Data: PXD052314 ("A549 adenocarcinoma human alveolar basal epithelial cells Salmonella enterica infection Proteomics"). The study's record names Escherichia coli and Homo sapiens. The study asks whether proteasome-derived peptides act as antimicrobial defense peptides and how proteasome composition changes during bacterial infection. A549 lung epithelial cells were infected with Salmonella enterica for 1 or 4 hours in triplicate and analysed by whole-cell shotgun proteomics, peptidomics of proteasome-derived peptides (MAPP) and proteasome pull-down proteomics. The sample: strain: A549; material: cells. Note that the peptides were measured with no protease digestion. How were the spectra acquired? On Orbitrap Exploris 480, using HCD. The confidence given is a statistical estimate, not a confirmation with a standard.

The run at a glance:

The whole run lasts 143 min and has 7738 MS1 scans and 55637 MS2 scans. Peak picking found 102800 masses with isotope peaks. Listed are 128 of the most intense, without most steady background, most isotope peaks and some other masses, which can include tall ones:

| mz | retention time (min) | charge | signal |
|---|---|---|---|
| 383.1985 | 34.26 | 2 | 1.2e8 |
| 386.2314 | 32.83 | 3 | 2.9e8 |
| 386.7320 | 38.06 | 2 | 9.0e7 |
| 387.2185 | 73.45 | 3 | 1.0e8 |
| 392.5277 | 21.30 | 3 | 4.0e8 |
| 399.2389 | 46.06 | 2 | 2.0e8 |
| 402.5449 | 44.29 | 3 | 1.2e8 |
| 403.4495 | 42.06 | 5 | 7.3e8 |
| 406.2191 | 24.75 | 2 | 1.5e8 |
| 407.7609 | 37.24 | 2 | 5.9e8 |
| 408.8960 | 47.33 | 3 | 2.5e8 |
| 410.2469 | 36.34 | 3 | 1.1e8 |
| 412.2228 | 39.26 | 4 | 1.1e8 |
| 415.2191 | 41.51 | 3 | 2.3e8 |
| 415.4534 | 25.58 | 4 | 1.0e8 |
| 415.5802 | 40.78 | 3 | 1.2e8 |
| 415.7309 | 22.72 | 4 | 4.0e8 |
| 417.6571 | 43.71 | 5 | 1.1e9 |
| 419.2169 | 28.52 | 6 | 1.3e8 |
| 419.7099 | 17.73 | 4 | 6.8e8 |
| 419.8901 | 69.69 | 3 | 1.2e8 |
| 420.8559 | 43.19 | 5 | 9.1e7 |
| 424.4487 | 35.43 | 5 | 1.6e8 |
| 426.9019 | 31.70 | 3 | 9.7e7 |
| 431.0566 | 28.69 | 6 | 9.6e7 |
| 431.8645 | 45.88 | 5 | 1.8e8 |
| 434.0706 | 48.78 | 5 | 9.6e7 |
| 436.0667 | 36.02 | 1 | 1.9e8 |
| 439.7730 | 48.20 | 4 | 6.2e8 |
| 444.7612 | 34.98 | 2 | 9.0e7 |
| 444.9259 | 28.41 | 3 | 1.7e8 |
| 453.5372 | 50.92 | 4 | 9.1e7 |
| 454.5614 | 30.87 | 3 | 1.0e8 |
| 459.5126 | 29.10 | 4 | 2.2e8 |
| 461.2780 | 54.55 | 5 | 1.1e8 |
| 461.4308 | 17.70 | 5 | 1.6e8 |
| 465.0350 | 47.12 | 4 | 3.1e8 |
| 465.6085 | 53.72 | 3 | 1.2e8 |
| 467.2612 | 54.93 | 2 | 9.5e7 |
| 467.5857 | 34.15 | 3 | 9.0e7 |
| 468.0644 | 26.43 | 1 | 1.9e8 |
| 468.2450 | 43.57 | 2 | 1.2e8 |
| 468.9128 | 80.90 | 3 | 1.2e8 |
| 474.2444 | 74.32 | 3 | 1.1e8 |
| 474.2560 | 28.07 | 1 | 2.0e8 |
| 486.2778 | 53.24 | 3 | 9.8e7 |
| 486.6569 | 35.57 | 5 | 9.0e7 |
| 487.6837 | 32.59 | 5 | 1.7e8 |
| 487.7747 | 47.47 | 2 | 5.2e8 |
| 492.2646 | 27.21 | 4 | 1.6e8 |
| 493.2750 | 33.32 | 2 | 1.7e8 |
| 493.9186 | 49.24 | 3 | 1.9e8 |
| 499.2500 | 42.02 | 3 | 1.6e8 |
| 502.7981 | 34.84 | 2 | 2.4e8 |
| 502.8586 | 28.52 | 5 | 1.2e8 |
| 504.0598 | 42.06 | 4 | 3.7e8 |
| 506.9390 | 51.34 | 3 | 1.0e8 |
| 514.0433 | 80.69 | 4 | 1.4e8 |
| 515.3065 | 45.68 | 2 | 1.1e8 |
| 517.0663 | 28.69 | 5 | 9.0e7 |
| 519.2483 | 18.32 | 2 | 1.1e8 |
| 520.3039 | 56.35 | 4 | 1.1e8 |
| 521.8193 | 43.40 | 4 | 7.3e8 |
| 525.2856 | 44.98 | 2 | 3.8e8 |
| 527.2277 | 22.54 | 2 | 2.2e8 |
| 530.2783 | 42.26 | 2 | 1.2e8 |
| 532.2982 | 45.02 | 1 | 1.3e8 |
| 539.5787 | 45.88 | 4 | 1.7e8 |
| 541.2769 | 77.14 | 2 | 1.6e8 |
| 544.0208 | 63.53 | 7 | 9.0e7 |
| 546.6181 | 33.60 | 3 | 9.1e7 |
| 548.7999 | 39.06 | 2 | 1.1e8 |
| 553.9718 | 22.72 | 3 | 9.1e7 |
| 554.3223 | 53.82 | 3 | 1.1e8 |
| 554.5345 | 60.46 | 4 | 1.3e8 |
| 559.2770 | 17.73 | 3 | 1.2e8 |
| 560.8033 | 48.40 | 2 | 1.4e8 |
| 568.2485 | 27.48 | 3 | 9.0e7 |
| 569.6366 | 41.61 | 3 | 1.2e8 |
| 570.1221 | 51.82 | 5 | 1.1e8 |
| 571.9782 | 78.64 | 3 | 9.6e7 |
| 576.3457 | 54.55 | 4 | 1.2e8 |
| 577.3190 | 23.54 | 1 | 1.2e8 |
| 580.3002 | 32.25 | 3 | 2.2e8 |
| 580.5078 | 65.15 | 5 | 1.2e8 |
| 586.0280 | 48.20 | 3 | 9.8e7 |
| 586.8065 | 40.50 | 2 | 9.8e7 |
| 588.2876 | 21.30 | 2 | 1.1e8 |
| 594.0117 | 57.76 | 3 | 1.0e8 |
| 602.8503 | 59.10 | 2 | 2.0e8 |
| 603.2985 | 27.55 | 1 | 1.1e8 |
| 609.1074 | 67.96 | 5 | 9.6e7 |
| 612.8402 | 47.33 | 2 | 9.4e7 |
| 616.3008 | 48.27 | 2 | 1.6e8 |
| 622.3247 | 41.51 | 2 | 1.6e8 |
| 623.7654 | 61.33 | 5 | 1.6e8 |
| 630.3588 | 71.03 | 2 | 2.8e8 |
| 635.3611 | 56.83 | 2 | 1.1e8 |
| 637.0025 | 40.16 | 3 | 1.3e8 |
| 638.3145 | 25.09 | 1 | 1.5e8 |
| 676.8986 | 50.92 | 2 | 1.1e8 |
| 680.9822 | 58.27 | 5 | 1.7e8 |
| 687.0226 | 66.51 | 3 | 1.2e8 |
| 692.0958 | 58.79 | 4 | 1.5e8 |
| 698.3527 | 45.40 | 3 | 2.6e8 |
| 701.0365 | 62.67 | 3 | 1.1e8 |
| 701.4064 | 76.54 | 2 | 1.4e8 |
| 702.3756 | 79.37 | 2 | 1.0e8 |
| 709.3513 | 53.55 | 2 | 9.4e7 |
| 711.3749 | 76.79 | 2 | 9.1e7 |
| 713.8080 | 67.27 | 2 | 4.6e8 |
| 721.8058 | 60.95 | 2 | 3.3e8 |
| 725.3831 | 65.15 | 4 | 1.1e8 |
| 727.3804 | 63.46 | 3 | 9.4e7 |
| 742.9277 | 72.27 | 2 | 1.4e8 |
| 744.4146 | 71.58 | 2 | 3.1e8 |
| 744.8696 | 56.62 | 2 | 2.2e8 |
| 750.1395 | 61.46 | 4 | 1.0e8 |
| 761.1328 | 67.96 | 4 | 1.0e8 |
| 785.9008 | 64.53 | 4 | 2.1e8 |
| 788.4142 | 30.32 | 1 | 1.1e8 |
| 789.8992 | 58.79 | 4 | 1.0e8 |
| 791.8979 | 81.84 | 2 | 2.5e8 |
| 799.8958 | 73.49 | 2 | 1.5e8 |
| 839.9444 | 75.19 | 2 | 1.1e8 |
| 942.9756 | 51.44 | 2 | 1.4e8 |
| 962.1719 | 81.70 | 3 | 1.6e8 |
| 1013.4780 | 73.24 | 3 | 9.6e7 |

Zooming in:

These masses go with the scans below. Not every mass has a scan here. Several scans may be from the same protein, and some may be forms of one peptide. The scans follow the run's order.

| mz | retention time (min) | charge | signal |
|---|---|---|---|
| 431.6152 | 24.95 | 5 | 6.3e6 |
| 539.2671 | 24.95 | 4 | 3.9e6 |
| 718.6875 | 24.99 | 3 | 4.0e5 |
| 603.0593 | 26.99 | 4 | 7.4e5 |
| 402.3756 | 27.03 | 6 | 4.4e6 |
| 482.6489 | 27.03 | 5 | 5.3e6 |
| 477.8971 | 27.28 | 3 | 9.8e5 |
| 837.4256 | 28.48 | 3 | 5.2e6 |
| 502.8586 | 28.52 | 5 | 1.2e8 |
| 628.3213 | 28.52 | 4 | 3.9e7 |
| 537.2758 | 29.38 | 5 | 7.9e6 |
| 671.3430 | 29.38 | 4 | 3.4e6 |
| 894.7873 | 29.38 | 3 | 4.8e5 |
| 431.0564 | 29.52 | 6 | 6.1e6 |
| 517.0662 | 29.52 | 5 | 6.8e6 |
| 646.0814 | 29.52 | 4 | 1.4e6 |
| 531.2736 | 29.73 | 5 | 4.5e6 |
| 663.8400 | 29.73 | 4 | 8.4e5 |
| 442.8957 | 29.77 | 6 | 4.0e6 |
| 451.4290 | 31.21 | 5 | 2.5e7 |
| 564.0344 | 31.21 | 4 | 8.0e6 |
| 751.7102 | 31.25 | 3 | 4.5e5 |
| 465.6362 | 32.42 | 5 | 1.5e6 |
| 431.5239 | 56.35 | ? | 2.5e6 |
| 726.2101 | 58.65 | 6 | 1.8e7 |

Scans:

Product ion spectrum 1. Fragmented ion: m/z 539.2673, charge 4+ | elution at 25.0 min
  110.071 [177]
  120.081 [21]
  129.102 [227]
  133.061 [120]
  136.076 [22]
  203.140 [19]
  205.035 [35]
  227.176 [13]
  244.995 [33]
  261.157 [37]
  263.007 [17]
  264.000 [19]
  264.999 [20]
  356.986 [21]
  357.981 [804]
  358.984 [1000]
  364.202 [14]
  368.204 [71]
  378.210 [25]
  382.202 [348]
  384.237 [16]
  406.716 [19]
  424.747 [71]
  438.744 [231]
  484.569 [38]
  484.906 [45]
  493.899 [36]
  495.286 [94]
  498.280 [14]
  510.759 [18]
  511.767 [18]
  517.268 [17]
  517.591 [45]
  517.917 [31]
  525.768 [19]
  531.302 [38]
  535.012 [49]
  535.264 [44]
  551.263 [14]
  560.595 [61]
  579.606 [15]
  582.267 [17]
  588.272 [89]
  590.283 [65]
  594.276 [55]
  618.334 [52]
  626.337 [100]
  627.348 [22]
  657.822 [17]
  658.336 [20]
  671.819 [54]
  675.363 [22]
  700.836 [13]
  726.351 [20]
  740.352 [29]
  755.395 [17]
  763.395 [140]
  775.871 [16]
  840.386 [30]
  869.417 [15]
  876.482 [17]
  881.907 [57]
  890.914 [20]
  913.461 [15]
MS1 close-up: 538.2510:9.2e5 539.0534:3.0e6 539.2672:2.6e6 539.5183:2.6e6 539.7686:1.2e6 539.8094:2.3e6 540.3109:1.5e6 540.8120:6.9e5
Peaks accounted for: y1 +N at 133.06; y2 +K at 261.16; y6 at 675.36; b3 +RLN at 384.24; b4 +F at 531.30; b5 +S at 618.33; b6 +H at 755.40; b7^2 +G at 406.72; b8 +T at 913.46; b9^2 +H at 525.77; b10^2 +E at 590.28; b11^2 +Y at 671.82; b12^2 +H at 740.35; b12^3 at 493.90; b13^2 +A at 775.87; b14^2 +E at 840.39; b14^3 at 560.60; b15^2 +T at 890.91; b15^3 at 594.28; y6-NH3 at 658.34; b15-H2O^2 at 881.91; prec-NH3^4 at 535.01; H immonium at 110.07; F immonium at 120.08; Y immonium at 136.08; prec-NH3^4 M+1 at 535.26
Likeliest peptide: RLNFSHGTHEYHAETIKN
Probability correct: 0.99

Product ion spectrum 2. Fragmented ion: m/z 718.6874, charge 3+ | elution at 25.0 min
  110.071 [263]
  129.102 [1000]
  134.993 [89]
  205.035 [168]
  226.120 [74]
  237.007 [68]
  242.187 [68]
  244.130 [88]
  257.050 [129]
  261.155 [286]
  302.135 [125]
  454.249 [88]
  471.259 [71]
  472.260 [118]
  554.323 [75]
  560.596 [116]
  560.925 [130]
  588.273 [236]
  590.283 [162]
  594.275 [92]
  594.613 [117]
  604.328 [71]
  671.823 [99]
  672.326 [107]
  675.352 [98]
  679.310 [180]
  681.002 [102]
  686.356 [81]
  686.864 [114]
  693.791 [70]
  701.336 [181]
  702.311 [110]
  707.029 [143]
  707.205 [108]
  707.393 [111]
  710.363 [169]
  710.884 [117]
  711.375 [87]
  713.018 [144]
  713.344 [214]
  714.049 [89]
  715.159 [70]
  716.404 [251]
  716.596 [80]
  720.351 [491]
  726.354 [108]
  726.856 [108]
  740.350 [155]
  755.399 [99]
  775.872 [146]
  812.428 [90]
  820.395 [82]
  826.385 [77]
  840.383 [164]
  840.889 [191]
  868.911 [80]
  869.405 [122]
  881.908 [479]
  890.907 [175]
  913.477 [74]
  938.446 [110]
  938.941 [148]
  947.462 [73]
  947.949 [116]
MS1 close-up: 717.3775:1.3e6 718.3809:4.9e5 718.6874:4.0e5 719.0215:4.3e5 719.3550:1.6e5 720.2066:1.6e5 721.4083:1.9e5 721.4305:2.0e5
Same neutral mass as scan 1, in a different charge state and at about the same time. Recurring here: that scan's b8, b10^2, b11^2, b12^2, b13^2, b14^2, b15^2 and y2.
Peaks accounted for: y2 +KN at 261.16; y5 +ETI at 604.33; b6 at 755.40; b7 +G at 812.43; b8 +T at 913.48; b10^2 +HE at 590.28; b11^2 +Y at 671.82; b12^2 +H at 740.35; b13^2 +A at 775.87; b14^2 +E at 840.38; b15^2 +T at 890.91; b16^2 +I at 947.46; y2-NH3 at 244.13; b15-H2O^2 at 881.91; b16-H2O^2 at 938.45; b16-NH3^2 at 938.94; prec-NH3^3 at 713.02; int(AET) at 302.14; H immonium at 110.07; b11^2 M+1 at 672.33; b14^2 M+1 at 840.89
Likeliest peptide: RLNFSHGTHEYHAETIKN
Probability correct: 0.99

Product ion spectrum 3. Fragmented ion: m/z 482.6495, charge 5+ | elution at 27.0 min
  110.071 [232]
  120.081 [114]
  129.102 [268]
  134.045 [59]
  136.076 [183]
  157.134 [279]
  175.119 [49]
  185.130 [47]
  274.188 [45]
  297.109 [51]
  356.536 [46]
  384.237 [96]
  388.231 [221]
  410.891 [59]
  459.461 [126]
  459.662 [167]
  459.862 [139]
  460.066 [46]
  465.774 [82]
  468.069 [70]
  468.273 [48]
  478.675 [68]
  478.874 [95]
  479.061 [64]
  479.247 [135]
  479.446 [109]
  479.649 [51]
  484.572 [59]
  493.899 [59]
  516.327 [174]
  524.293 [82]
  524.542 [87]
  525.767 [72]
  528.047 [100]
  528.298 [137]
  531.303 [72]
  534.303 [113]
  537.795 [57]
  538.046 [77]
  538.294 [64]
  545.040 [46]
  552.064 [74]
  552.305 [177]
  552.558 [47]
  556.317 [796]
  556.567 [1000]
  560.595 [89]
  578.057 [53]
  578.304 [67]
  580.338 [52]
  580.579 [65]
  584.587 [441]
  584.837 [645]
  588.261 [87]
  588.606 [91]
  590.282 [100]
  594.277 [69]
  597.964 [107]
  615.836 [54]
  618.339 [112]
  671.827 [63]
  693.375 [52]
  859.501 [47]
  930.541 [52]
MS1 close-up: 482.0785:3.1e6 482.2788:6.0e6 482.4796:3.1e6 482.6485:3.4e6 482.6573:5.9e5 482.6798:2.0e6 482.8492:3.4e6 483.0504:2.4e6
Against scan 2, this peptide measures about 255.17 Da heavier. Shared peaks include scan 2's b10^2 and b11^2. Shifted by that mass: scan 2's y2 to 516.33 (y4 here), y5 to 859.50 (y7 here).
Peaks accounted for: y1 +R at 175.12; y2 +V at 274.19; y3 +N at 388.23; y4 +K at 516.33; y7 +ETI at 859.50; y8 +A at 930.54; y8^2 at 465.77; y9^2 +H at 534.30; y9^3 at 356.54; y10^2 +Y at 615.84; y10^3 at 410.89; y15^3 at 597.96; b3 +RLN at 384.24; b4 +F at 531.30; b5 +S at 618.34; b9^2 at 525.77; b10^2 +E at 590.28; b11^2 +Y at 671.83; b12^3 +H at 493.90; b14^3 +AE at 560.60; b15^3 +T at 594.28; prec-NH3^5 at 479.25; H immonium at 110.07; F immonium at 120.08; Y immonium at 136.08; prec-NH3^5 M+1 at 479.45; prec-NH3^5 M+2 at 479.65
Likeliest peptide: RLNFSHGTHEYHAETIKNVR
Probability correct: 0.99

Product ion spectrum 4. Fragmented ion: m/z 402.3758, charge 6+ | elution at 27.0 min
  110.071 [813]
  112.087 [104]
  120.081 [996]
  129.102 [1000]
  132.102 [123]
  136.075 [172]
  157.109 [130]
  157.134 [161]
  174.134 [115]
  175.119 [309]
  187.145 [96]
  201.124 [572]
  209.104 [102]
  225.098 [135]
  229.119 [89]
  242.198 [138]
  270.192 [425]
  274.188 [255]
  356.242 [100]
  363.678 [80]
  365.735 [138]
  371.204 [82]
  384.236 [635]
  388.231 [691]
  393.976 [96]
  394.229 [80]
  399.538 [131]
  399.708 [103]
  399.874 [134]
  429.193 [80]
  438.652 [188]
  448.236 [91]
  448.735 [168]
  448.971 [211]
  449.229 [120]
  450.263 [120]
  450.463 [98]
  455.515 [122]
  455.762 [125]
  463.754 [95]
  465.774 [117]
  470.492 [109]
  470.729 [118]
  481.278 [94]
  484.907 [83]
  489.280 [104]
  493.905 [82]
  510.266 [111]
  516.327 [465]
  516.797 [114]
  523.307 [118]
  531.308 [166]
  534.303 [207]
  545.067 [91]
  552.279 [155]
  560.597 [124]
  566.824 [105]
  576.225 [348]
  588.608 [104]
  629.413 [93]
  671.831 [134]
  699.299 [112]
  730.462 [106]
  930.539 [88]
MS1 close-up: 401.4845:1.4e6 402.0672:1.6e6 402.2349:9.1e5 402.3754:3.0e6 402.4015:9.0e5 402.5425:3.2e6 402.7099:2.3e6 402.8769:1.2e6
The same neutral mass as scan 3, at another charge and at about the same time. Recurring here: that scan's b14^3, y1, y2, y3, y4, y8, y8^2 and y9^2.
Peaks accounted for: y1 +R at 175.12; y2 +V at 274.19; y3 +N at 388.23; y4 +K at 516.33; y5 +I at 629.41; y6 +T at 730.46; y6^2 at 365.74; y8 +AE at 930.54; y8^2 at 465.77; y9^2 +H at 534.30; y14^3 at 552.28; b2 +RL at 270.19; b3 +N at 384.24; b4 +F at 531.31; b11^2 at 671.83; b12^3 +H at 493.91; b14^3 +AE at 560.60; y1-H2O at 157.11; y3-NH3 at 371.20; b8-H2O^2 at 448.24; a2 at 242.20; a3 at 356.24; prec-NH3^6 at 399.54; int(HA) at 209.10; int(SH) at 225.10; H immonium at 110.07; R-NH3 immonium at 112.09; F immonium at 120.08; Y immonium at 136.08; prec-NH3^6 M+1 at 399.71; prec-NH3^6 M+2 at 399.87
Likeliest peptide: RLNFSHGTHEYHAETIKNVR
Probability correct: 0.99

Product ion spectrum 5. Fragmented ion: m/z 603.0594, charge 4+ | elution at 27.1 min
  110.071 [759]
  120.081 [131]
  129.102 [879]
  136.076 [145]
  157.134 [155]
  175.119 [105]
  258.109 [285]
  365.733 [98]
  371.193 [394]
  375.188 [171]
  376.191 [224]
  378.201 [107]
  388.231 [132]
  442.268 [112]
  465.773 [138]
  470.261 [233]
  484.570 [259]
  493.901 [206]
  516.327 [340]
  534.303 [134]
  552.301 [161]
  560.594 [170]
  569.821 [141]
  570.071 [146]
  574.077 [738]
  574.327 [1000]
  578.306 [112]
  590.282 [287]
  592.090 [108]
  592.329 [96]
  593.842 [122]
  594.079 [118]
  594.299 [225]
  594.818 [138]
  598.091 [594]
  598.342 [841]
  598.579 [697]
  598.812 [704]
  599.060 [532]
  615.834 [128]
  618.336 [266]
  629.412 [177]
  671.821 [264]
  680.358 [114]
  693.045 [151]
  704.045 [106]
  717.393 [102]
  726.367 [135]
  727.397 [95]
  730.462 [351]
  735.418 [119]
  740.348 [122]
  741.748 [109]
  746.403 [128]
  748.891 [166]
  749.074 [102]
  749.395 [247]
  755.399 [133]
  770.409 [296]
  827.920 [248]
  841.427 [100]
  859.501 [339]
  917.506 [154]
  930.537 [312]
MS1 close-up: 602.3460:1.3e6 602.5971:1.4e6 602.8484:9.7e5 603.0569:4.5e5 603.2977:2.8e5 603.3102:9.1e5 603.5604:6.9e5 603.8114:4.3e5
Same neutral mass as scan 3, at another charge and at about the same time. The peaks in common include scan 3's y1, y3, y4, y7, y8, y8^2, y9^2 and y10^2.
Peaks accounted for: y1 +R at 175.12; y3 +NV at 388.23; y4 +K at 516.33; y5 +I at 629.41; y6 +T at 730.46; y6^2 at 365.73; y7 +E at 859.50; y8 +A at 930.54; y8^2 at 465.77; y9^2 +H at 534.30; y10^2 +Y at 615.83; y11^2 +E at 680.36; y12^2 +H at 748.89; y14^2 +GT at 827.92; b5 at 618.34; b6 +H at 755.40; b6^2 at 378.20; b10^2 at 590.28; b11^2 +Y at 671.82; b12^2 +H at 740.35; b12^3 at 493.90; b14^3 +AE at 560.59; a6 at 727.40; H immonium at 110.07; F immonium at 120.08; Y immonium at 136.08; y12^2 M+1 at 749.40
Likeliest peptide: RLNFSHGTHEYHAETIKNVR
Probability correct: 0.99

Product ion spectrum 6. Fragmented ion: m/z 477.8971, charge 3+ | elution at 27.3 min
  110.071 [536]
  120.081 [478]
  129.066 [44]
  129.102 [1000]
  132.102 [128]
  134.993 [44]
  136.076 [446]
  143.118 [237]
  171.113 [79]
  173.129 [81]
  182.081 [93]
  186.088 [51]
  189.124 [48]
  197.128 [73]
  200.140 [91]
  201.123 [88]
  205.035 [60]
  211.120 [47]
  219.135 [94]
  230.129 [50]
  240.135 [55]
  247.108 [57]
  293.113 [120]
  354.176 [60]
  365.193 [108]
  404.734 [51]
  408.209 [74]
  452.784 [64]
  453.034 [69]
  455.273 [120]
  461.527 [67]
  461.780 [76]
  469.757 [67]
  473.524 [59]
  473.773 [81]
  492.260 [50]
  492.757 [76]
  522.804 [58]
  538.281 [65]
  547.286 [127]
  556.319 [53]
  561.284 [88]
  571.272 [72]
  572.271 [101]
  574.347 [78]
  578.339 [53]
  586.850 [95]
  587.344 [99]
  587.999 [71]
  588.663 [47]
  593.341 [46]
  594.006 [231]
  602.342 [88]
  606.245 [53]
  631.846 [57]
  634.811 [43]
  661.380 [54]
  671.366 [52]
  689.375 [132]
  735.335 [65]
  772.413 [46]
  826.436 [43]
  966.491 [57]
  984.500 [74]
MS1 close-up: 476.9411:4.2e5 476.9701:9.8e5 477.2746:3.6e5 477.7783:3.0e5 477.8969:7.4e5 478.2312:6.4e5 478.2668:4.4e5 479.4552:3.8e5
Peaks accounted for: y1 +Y at 182.08; y5 at 606.25; b4 at 455.27; b5 +F at 602.34; b6 +S at 689.38; b7 +H at 826.44; b9 +GT at 984.50; b9^2 at 492.76; b10^2 +H at 561.28; y2-H2O at 293.11; b2-NH3 at 211.12; b4-H2O^2 at 219.14; b6-H2O at 671.37; b9-H2O at 966.49; a5 at 574.35; a6 at 661.38; H immonium at 110.07; F immonium at 120.08; Y immonium at 136.08
Likeliest peptide: ARLNFSHGTHEY
Probability correct: 0.99

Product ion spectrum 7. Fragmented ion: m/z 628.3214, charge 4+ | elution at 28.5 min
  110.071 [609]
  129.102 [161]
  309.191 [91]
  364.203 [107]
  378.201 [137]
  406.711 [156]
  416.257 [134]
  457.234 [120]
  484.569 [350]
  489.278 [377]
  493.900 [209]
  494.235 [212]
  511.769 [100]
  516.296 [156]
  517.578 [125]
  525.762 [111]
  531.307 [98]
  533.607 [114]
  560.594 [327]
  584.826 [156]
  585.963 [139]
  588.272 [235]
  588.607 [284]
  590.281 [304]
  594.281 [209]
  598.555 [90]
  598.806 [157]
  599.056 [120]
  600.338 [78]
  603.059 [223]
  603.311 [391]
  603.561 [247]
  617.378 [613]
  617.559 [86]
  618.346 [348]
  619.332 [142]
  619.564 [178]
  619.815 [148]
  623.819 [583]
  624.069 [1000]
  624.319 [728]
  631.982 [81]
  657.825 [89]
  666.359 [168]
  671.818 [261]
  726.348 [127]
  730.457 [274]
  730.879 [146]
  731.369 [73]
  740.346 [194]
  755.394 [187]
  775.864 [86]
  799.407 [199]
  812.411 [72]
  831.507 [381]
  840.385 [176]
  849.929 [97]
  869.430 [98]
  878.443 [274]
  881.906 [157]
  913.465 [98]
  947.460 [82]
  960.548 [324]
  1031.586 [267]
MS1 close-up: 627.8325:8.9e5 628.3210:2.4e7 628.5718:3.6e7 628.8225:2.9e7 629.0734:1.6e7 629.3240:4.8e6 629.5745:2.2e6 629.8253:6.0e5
Compared with scan 4, this peptide measures about 101.05 Da heavier. Shared peaks include that scan's b4, b11^2, b12^3 and b14^3. Shifted by that mass, divided by the ion's charge: scan 4's y3 to 489.28 (y4 here), y4 to 617.38 (y5 here), y5 to 730.46 (y6 here), y6 to 831.51 (y7 here), y6^2 to 416.26 (y7^2 here).
Peaks accounted for: y4 at 489.28; y5 +K at 617.38; y5^2 at 309.19; y6 +I at 730.46; y7 +T at 831.51; y7^2 at 416.26; y8 +E at 960.55; y9 +A at 1031.59; y9^2 at 516.30; y10^2 +H at 584.83; y11^2 +Y at 666.36; y12^2 +E at 730.88; y13^2 +H at 799.41; y14^2 +T at 849.93; y15^2 +G at 878.44; y15^3 at 585.96; b4 at 531.31; b6 +SH at 755.39; b6^2 at 378.20; b7 +G at 812.41; b7^2 at 406.71; b8 +T at 913.47; b8^2 at 457.23; b9^2 +H at 525.76; b10^2 +E at 590.28; b11^2 +Y at 671.82; b12^2 +H at 740.35; b12^3 at 493.90; b13^2 +A at 775.86; b13^3 at 517.58; b14^2 +E at 840.39; b14^3 at 560.59; b15^3 +T at 594.28; b16^2 +I at 947.46; y15-H2O^2 at 869.43; b15-H2O^2 at 881.91; prec-H2O^4 at 623.82; prec-NH3^4 at 624.07; H immonium at 110.07; b12^3 M+1 at 494.24; prec-NH3^4 M+1 at 624.32
Likeliest peptide: RLNFSHGTHEYHAETIKNVRT
Probability correct: 0.99

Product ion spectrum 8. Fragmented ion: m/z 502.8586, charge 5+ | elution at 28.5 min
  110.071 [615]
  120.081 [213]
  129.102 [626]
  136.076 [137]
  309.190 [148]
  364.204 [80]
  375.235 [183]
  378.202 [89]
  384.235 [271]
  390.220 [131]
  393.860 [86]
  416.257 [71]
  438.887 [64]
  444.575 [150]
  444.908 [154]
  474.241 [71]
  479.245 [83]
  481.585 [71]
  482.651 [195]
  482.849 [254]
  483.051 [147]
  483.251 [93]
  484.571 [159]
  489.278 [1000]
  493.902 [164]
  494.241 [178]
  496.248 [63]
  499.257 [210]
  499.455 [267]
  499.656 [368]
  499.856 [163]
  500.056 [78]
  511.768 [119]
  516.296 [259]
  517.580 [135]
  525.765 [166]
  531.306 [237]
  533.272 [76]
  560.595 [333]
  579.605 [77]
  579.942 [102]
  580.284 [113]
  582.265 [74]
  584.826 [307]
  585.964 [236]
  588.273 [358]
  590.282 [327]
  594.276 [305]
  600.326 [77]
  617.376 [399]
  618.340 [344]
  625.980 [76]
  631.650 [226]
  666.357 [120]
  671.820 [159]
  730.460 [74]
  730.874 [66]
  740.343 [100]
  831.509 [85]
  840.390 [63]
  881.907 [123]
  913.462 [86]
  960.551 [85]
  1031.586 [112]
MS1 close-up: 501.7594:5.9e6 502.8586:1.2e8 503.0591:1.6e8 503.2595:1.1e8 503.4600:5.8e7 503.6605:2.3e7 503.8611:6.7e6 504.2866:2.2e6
Same neutral mass as scan 7, at another charge and at about the same time. Shared peaks include scan 7's y7^2, y8, y9, y9^2, y10^2, y11^2, y12^2 and y15^3.
Peaks accounted for: y3 +VRT at 375.24; y4 +N at 489.28; y5 +K at 617.38; y5^2 at 309.19; y6 +I at 730.46; y7 +T at 831.51; y7^2 at 416.26; y8 +E at 960.55; y9 +A at 1031.59; y9^2 at 516.30; y10^2 +H at 584.83; y10^3 at 390.22; y11^2 +Y at 666.36; y11^3 at 444.58; y12^2 +E at 730.87; y13^3 +H at 533.27; y15^3 +GT at 585.96; y16^3 +H at 631.65; b3 +RLN at 384.24; b4 +F at 531.31; b5 +S at 618.34; b6^2 +H at 378.20; b8 +GT at 913.46; b9^2 +H at 525.77; b10^2 +E at 590.28; b10^3 at 393.86; b11^2 +Y at 671.82; b12^2 +H at 740.34; b12^3 at 493.90; b13^3 +A at 517.58; b14^2 +E at 840.39; b14^3 at 560.60; b15^3 +T at 594.28; b5-H2O at 600.33; b15-H2O^2 at 881.91; prec-H2O^5 at 499.26; prec-NH3^5 at 499.46; H immonium at 110.07; F immonium at 120.08; Y immonium at 136.08; y11^3 M+1 at 444.91; b12^3 M+1 at 494.24; prec-NH3^5 M+1 at 499.66; prec-NH3^5 M+2 at 499.86; prec-NH3^5 M+3 at 500.06
Likeliest peptide: RLNFSHGTHEYHAETIKNVRT
Probability correct: 0.99

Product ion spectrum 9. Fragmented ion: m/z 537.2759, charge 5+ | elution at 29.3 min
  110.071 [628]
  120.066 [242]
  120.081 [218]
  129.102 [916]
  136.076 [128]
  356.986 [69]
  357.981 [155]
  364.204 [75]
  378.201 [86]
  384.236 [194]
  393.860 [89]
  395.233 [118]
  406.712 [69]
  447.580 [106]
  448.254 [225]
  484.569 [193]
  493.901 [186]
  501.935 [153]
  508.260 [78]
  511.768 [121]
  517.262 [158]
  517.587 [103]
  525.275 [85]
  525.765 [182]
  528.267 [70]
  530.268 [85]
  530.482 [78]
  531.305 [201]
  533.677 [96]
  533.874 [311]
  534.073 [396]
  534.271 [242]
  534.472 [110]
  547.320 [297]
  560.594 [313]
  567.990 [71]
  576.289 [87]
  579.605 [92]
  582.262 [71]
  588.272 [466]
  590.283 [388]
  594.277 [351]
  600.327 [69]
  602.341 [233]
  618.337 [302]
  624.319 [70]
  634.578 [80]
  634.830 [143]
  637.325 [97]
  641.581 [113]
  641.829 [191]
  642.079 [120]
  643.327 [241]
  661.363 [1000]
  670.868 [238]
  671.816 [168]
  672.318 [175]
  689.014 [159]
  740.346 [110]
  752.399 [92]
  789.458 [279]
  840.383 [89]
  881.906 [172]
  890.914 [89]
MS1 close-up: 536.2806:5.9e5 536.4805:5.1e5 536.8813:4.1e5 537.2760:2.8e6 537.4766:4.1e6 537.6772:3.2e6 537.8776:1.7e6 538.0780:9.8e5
Compared with scan 8, the neutral mass is about 172.09 Da heavier. Recurring here: scan 8's b10^2, b10^3, b11^2, b12^2, b12^3, b14^2, b14^3 and b15^3. Shifted by that mass, divided by the ion's charge: scan 8's y3 to 547.32 (y5 here), y4 to 661.36 (y6 here), y5 to 789.46 (y7 here), y5^2 to 395.23 (y7^2 here), y9^2 to 602.34 (y11^2 here).
Peaks accounted for: y1 +T at 120.07; y4 +RTA at 448.25; y5 +V at 547.32; y6 +N at 661.36; y7 +K at 789.46; y7^2 at 395.23; y11^2 at 602.34; y12^2 +H at 670.87; y12^3 at 447.58; y13^2 +Y at 752.40; y13^3 at 501.94; y16^3 +THE at 624.32; y17^3 +G at 643.33; y18^3 +H at 689.01; b3 +RLN at 384.24; b4 +F at 531.31; b5 +S at 618.34; b6^2 +H at 378.20; b7^2 +G at 406.71; b9^2 +TH at 525.77; b10^2 +E at 590.28; b10^3 at 393.86; b11^2 +Y at 671.82; b12^2 +H at 740.35; b12^3 at 493.90; b14^2 +AE at 840.38; b14^3 at 560.59; b15^2 +T at 890.91; b15^3 at 594.28; b5-H2O at 600.33; b15-H2O^2 at 881.91; prec-H2O^5 at 533.68; prec-NH3^5 at 533.87; H immonium at 110.07; F immonium at 120.08; Y immonium at 136.08; prec-NH3^5 M+1 at 534.07; prec-NH3^5 M+2 at 534.27; prec-NH3^5 M+3 at 534.47; b11^2 M+1 at 672.32
Likeliest peptide: RLNFSHGTHEYHAETIKNVRTAT
Probability correct: 0.99

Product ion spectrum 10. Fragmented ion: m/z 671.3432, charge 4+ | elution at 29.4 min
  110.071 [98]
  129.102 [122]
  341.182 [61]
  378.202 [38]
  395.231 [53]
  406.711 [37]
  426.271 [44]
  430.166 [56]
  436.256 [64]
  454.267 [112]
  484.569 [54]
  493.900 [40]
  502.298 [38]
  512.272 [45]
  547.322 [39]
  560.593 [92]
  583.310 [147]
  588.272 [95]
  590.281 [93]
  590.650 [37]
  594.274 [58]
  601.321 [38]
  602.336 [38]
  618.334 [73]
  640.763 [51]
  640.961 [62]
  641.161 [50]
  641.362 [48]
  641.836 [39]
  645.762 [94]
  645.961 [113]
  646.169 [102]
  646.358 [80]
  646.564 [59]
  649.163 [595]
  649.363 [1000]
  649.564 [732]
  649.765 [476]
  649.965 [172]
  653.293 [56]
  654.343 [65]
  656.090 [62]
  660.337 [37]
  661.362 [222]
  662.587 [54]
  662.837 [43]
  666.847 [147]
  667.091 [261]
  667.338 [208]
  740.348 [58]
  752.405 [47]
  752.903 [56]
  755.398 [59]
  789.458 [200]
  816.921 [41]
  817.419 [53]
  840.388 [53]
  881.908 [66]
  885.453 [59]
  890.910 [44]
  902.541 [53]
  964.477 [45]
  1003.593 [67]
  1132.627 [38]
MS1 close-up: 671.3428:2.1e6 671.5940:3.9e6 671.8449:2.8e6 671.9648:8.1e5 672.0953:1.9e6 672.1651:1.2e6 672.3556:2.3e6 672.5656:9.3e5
The same neutral mass as scan 9, in a different charge state and at about the same time. The peaks in common include scan 9's b15^2, b15^3, y5, y6, y7, y7^2, y11^2 and y13^2.
Peaks accounted for: y5 at 547.32; y6 +N at 661.36; y7 +K at 789.46; y7^2 at 395.23; y8 +I at 902.54; y9 +T at 1003.59; y9^2 at 502.30; y10 +E at 1132.63; y11^2 +A at 602.34; y13^2 +YH at 752.41; y14^2 +E at 816.92; y15^2 +H at 885.45; y17^2 +GT at 964.48; b5 at 618.33; b6 +H at 755.40; b6^2 at 378.20; b7^2 +G at 406.71; b10^2 +THE at 590.28; b12^2 +YH at 740.35; b12^3 at 493.90; b14^2 +AE at 840.39; b14^3 at 560.59; b15^2 +T at 890.91; b15^3 at 594.27; b15-H2O^2 at 881.91; prec-H2O^4 at 666.85; prec-NH3^4 at 667.09; H immonium at 110.07; prec-NH3^4 M+1 at 667.34; y13^2 M+1 at 752.90; y14^2 M+1 at 817.42
Likeliest peptide: RLNFSHGTHEYHAETIKNVRTAT
Probability correct: 0.99

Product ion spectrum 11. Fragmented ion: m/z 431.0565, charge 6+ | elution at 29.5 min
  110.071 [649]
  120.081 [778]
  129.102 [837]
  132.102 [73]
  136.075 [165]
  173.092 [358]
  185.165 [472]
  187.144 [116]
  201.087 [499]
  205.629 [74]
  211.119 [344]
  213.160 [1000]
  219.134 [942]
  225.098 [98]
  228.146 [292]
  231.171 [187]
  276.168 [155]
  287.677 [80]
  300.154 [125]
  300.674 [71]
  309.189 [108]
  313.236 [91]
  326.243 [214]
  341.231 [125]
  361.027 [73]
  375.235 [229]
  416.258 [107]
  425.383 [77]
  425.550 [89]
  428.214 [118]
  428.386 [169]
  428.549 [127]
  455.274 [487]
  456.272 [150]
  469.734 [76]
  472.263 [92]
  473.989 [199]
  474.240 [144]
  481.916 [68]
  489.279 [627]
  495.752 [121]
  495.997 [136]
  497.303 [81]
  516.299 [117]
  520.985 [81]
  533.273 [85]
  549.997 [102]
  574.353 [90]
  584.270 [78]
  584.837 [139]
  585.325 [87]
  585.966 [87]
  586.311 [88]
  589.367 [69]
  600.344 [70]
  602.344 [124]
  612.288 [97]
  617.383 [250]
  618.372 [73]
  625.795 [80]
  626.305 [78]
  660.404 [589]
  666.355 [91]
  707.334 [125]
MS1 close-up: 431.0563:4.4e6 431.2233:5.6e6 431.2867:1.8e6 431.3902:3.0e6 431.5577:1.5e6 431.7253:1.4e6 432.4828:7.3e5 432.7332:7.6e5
Relative to scan 8, this peptide measures about 71.04 Da heavier. Recurring here: that scan's y5, y5^2, y7^2, y9^2, y10^2, y11^2, y13^3 and y15^3. Shifted by that mass, divided by the ion's charge: scan 8's b3 to 455.27 (b4 here), b4 to 602.34 (b5 here), b10^2 to 625.80 (b11^2 here), b11^2 to 707.33 (b12^2 here), b14^3 to 584.27 (b15^3 here).
Peaks accounted for: y2 +RT at 276.17; y3 +V at 375.24; y4 +N at 489.28; y5 +K at 617.38; y5^2 at 309.19; y7^2 +TI at 416.26; y9^2 +AE at 516.30; y10^2 +H at 584.84; y11^2 +Y at 666.36; y13^3 +HE at 533.27; y15^3 +GT at 585.97; b2 +AR at 228.15; b3 +L at 341.23; b4 +N at 455.27; b5 +F at 602.34; b11^2 at 625.80; b12^2 +Y at 707.33; b15^3 +HAE at 584.27; y5-NH3 at 600.34; y5-NH3^2 at 300.67; y8-NH3^2 at 472.26; b2-NH3 at 211.12; b4-H2O^2 at 219.13; b5-NH3 at 585.33; a3 at 313.24; prec-NH3^6 at 428.21; int(AE-CO) at 173.09; int(AE) at 201.09; int(SH) at 225.10; H immonium at 110.07; F immonium at 120.08; Y immonium at 136.08
Likeliest peptide: ARLNFSHGTHEYHAETIKNVRT
Probability correct: 0.99

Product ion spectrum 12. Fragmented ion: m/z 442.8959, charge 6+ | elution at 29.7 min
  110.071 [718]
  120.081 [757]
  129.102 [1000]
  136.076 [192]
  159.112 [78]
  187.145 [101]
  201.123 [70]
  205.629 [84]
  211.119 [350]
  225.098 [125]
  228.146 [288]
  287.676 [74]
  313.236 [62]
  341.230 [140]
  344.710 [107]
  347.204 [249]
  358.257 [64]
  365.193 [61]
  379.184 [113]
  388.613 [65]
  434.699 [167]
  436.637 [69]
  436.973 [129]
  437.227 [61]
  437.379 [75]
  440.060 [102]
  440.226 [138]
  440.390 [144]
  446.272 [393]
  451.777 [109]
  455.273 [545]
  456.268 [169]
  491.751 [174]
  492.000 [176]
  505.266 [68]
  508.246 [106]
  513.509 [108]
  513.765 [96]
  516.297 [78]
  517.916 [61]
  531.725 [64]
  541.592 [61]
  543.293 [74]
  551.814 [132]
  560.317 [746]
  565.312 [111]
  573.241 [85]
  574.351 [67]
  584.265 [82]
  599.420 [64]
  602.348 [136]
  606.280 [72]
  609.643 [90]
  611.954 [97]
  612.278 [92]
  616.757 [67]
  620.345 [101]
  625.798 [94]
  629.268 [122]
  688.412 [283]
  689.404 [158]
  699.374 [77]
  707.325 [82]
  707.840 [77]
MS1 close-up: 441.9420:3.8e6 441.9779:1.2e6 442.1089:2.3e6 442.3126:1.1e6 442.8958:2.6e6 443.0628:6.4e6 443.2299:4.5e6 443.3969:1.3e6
Against scan 11, the neutral mass is about 71.04 Da heavier. Recurring here: that scan's b2, b3, b4, b5, b11^2 and b15^3. Moved by the same mass, divided by the ion's charge: that scan's y2 to 347.20 (y3 here), y3 to 446.27 (y4 here), y4 to 560.32 (y5 here), y5 to 688.41 (y6 here), y5^2 to 344.71 (y6^2 here).
Peaks accounted for: y3 +RTA at 347.20; y4 +V at 446.27; y5 +N at 560.32; y6 +K at 688.41; y6^2 at 344.71; y8^2 +TI at 451.78; y9^2 +E at 516.30; y10^2 +A at 551.81; y11^2 +H at 620.35; y16^3 at 609.64; b2 +AR at 228.15; b3 +L at 341.23; b4 +N at 455.27; b5 +F at 602.35; b11^2 at 625.80; b15^3 at 584.27; y5-NH3 at 543.29; b2-NH3 at 211.12; a3 at 313.24; prec-NH3^6 at 440.06; int(SH) at 225.10; H immonium at 110.07; F immonium at 120.08; Y immonium at 136.08; prec-NH3^6 M+1 at 440.23; prec-NH3^6 M+2 at 440.39
Likeliest peptide: ARLNFSHGTHEYHAETIKNVRTA
Probability correct: 0.99

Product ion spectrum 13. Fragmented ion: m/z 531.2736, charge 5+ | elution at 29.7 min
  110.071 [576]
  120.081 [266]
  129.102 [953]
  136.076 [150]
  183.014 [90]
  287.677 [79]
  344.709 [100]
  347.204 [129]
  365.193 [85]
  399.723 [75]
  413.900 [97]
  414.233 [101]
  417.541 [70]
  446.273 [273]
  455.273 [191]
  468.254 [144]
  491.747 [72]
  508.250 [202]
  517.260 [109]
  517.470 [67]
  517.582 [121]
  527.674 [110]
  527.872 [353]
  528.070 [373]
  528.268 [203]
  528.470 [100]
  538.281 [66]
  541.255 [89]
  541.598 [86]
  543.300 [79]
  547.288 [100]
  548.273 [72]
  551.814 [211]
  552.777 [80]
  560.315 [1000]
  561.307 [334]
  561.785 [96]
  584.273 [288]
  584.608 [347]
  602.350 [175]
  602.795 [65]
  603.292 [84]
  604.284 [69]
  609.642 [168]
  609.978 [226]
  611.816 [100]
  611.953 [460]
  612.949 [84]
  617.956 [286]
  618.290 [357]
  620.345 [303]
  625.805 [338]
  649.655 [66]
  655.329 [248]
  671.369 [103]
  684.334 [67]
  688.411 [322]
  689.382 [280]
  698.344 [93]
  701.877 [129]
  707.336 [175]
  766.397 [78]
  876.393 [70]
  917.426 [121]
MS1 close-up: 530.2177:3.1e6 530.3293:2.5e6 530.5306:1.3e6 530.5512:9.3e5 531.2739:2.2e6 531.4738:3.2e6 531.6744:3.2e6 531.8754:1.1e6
Same neutral mass as scan 12, at another charge and at about the same time. Recurring here: scan 12's y3, y4, y5, y6, y6^2, y10^2, y11^2 and y16^3.
Peaks accounted for: y3 +RTA at 347.20; y4 +V at 446.27; y5 +N at 560.32; y6 +K at 688.41; y6^2 at 344.71; y10^2 at 551.81; y11^2 +H at 620.35; y11^3 at 413.90; y12^2 +Y at 701.88; y12^3 at 468.25; y13^2 +E at 766.40; y16^3 +GTH at 609.64; y17^3 +H at 655.33; y18^3 +S at 684.33; b4 at 455.27; b11^2 at 625.81; b11^3 at 417.54; b12^2 +Y at 707.34; b13^3 +H at 517.58; b14^3 +A at 541.26; b15^3 +E at 584.27; b16^3 +T at 617.96; b18^3 +IK at 698.34; y10-NH3^2 at 543.30; b6-H2O at 671.37; b10-NH3^2 at 552.78; b16-H2O^2 at 917.43; prec-H2O^5 at 527.67; prec-NH3^5 at 527.87; H immonium at 110.07; F immonium at 120.08; Y immonium at 136.08; y11^3 M+1 at 414.23; prec-NH3^5 M+1 at 528.07; prec-NH3^5 M+2 at 528.27; prec-NH3^5 M+3 at 528.47; b15^3 M+1 at 584.61; y16^3 M+1 at 609.98; b16^3 M+1 at 618.29
Likeliest peptide: ARLNFSHGTHEYHAETIKNVRTA
Probability correct: 0.99

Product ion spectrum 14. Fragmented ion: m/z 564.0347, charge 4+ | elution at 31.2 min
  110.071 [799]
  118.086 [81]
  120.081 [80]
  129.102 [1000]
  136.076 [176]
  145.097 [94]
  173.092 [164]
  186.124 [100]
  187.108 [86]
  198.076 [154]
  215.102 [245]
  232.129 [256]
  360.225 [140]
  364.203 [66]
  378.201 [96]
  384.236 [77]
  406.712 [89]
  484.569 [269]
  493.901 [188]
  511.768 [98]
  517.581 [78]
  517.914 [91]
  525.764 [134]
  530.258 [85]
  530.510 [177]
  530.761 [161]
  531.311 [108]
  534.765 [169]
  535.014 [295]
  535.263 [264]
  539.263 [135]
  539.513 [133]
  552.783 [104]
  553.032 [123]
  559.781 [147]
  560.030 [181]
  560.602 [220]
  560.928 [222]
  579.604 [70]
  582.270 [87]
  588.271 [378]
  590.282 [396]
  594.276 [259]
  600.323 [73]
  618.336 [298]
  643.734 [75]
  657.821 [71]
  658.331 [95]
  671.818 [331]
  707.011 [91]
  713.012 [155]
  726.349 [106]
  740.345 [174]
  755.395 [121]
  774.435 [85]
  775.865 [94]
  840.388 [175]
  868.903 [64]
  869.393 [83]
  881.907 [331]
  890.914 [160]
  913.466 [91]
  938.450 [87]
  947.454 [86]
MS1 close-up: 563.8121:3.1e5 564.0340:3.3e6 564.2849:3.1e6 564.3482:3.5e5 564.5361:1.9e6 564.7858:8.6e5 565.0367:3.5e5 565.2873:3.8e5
Compared with scan 2, this peptide measures about 99.07 Da heavier. Recurring here: scan 2's b8, b10^2, b11^2, b12^2, b13^2, b14^2, b15^2 and b16^2. Moved by the same mass: that scan's y2 to 360.23 (y3 here).
Peaks accounted for: y1 +V at 118.09; y2 +N at 232.13; y3 +K at 360.23; y7 at 774.44; b3 +RLN at 384.24; b5 +FS at 618.34; b6 +H at 755.40; b6^2 at 378.20; b7^2 +G at 406.71; b8 +T at 913.47; b9^2 +H at 525.76; b10^2 +E at 590.28; b11^2 +Y at 671.82; b12^2 +H at 740.35; b12^3 at 493.90; b13^2 +A at 775.87; b13^3 at 517.58; b14^2 +E at 840.39; b15^2 +T at 890.91; b15^3 at 594.28; b16^2 +I at 947.45; y2-NH3 at 215.10; b5-H2O at 600.32; b15-H2O^2 at 881.91; b16-H2O^2 at 938.45; prec-NH3^4 at 559.78; H immonium at 110.07; F immonium at 120.08; Y immonium at 136.08; b13^3 M+1 at 517.91; prec-NH3^4 M+1 at 560.03
Likeliest peptide: RLNFSHGTHEYHAETIKNV
Probability correct: 0.99

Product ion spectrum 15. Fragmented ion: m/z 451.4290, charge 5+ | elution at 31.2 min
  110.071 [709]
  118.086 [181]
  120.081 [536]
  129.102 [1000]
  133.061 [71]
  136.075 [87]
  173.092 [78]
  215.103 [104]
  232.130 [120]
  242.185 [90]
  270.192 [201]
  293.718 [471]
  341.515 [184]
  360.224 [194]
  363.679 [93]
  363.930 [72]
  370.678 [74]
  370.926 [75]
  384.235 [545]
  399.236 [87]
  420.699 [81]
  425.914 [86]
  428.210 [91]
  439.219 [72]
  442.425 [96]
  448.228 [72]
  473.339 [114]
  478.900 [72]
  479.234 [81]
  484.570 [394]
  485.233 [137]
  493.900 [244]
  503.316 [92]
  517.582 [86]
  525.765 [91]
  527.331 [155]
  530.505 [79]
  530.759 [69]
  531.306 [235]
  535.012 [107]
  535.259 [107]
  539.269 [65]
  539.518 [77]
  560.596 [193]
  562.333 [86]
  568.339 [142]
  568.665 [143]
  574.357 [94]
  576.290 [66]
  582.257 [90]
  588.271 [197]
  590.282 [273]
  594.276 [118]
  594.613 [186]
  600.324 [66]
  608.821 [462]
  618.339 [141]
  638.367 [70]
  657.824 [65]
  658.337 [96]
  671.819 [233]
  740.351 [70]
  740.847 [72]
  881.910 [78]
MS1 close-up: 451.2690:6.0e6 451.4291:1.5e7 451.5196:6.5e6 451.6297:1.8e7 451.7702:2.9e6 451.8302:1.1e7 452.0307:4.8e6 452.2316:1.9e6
The same neutral mass as scan 14, at another charge and at about the same time. Shared peaks include scan 14's b11^2, b12^2, b12^3, b13^3, b15^3, y1, y2 and y3.
Peaks accounted for: y1 +V at 118.09; y2 +N at 232.13; y3 +K at 360.22; y5 +TI at 574.36; b2 +RL at 270.19; b3 +N at 384.24; b4 +F at 531.31; b5 +S at 618.34; b9^2 at 525.77; b10^2 +E at 590.28; b11^2 +Y at 671.82; b12^2 +H at 740.35; b12^3 at 493.90; b13^3 +A at 517.58; b14^3 +E at 560.60; b15^3 +T at 594.28; y2-NH3 at 215.10; b5-H2O at 600.32; b8-H2O^2 at 448.23; b15-H2O^2 at 881.91; int(IK) at 242.19; H immonium at 110.07; F immonium at 120.08; Y immonium at 136.08; b15^3 M+1 at 594.61; b12^2 M+1 at 740.85
Likeliest peptide: RLNFSHGTHEYHAETIKNV
Probability correct: 0.99

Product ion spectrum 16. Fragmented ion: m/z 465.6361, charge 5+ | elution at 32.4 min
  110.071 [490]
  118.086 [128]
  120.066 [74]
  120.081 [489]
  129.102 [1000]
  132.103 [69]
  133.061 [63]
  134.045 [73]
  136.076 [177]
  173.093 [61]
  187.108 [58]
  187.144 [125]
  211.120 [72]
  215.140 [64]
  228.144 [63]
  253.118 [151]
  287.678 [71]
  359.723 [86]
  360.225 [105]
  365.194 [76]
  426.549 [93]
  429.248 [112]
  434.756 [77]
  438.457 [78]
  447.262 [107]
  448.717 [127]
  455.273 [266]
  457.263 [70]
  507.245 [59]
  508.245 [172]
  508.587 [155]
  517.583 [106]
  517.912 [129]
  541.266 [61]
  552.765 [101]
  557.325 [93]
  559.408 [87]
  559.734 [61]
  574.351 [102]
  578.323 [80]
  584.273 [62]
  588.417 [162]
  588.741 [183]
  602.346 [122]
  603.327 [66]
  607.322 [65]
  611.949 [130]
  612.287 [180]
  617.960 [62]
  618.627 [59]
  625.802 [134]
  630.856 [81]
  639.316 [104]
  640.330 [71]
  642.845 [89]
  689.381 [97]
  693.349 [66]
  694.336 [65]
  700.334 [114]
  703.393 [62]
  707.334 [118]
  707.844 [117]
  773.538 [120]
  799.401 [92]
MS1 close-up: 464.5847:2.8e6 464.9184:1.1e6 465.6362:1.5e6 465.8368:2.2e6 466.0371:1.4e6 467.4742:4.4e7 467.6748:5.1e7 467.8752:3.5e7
Compared with scan 14, the neutral mass is about 71.03 Da heavier. The peaks in common include that scan's y1 and y3. Moved by the same mass, divided by the ion's charge: that scan's b3 to 455.27 (b4 here), b5 to 689.38 (b6 here), b10^2 to 625.80 (b11^2 here), b11^2 to 707.33 (b12^2 here), b12^3 to 517.58 (b13^3 here).
Peaks accounted for: y1 +V at 118.09; y3 +KN at 360.23; y5 +TI at 574.35; y5^2 at 287.68; y6 +E at 703.39; b2 +AR at 228.14; b4 +LN at 455.27; b5 +F at 602.35; b6 +S at 689.38; b11^2 at 625.80; b12^2 +Y at 707.33; b13^3 +H at 517.58; b14^3 +A at 541.27; b15^3 +E at 584.27; b16^3 +T at 617.96; y5-NH3 at 557.33; b2-NH3 at 211.12; b10-NH3^2 at 552.77; H immonium at 110.07; F immonium at 120.08; Y immonium at 136.08
Likeliest peptide: ARLNFSHGTHEYHAETIKNV
Probability correct: 0.99

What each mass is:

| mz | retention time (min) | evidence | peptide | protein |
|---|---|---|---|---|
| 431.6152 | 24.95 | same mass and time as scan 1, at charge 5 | RLNFSHGTHEYHAETIKN | PKM |
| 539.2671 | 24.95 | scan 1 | RLNFSHGTHEYHAETIKN | PKM |
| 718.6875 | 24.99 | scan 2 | RLNFSHGTHEYHAETIKN | PKM |
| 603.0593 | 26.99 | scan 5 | RLNFSHGTHEYHAETIKNVR | PKM |
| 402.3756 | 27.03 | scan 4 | RLNFSHGTHEYHAETIKNVR | PKM |
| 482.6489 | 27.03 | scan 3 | RLNFSHGTHEYHAETIKNVR | PKM |
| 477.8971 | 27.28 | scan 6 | ARLNFSHGTHEY | PKM |
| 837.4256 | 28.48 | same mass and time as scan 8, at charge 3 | RLNFSHGTHEYHAETIKNVRT | PKM |
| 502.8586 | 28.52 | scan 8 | RLNFSHGTHEYHAETIKNVRT | PKM |
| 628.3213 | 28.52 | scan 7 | RLNFSHGTHEYHAETIKNVRT | PKM |
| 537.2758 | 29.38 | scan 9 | RLNFSHGTHEYHAETIKNVRTAT | PKM |
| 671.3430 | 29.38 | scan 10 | RLNFSHGTHEYHAETIKNVRTAT | PKM |
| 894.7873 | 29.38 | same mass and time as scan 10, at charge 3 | RLNFSHGTHEYHAETIKNVRTAT | PKM |
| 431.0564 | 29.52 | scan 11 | ARLNFSHGTHEYHAETIKNVRT | PKM |
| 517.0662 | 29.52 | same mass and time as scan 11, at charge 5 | ARLNFSHGTHEYHAETIKNVRT | PKM |
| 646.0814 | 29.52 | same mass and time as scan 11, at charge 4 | ARLNFSHGTHEYHAETIKNVRT | PKM |
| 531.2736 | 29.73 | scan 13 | ARLNFSHGTHEYHAETIKNVRTA | PKM |
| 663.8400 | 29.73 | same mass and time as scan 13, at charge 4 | ARLNFSHGTHEYHAETIKNVRTA | PKM |
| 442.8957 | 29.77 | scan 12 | ARLNFSHGTHEYHAETIKNVRTA | PKM |
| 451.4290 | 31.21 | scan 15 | RLNFSHGTHEYHAETIKNV | PKM |
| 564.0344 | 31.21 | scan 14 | RLNFSHGTHEYHAETIKNV | PKM |
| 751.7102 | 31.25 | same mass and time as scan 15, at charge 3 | RLNFSHGTHEYHAETIKNV | PKM |
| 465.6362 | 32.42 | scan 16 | ARLNFSHGTHEYHAETIKNV | PKM |
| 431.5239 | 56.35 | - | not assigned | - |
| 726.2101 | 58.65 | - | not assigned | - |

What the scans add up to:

- Scans 1, 2, 3, 4, 5, 6, 7, 8, 9, 10, 11, 12, 13, 14, 15 and 16: 9 peptides of Pyruvate kinase PKM (PKM, P14618). These scans cover residues 72-95 of its 531 residues.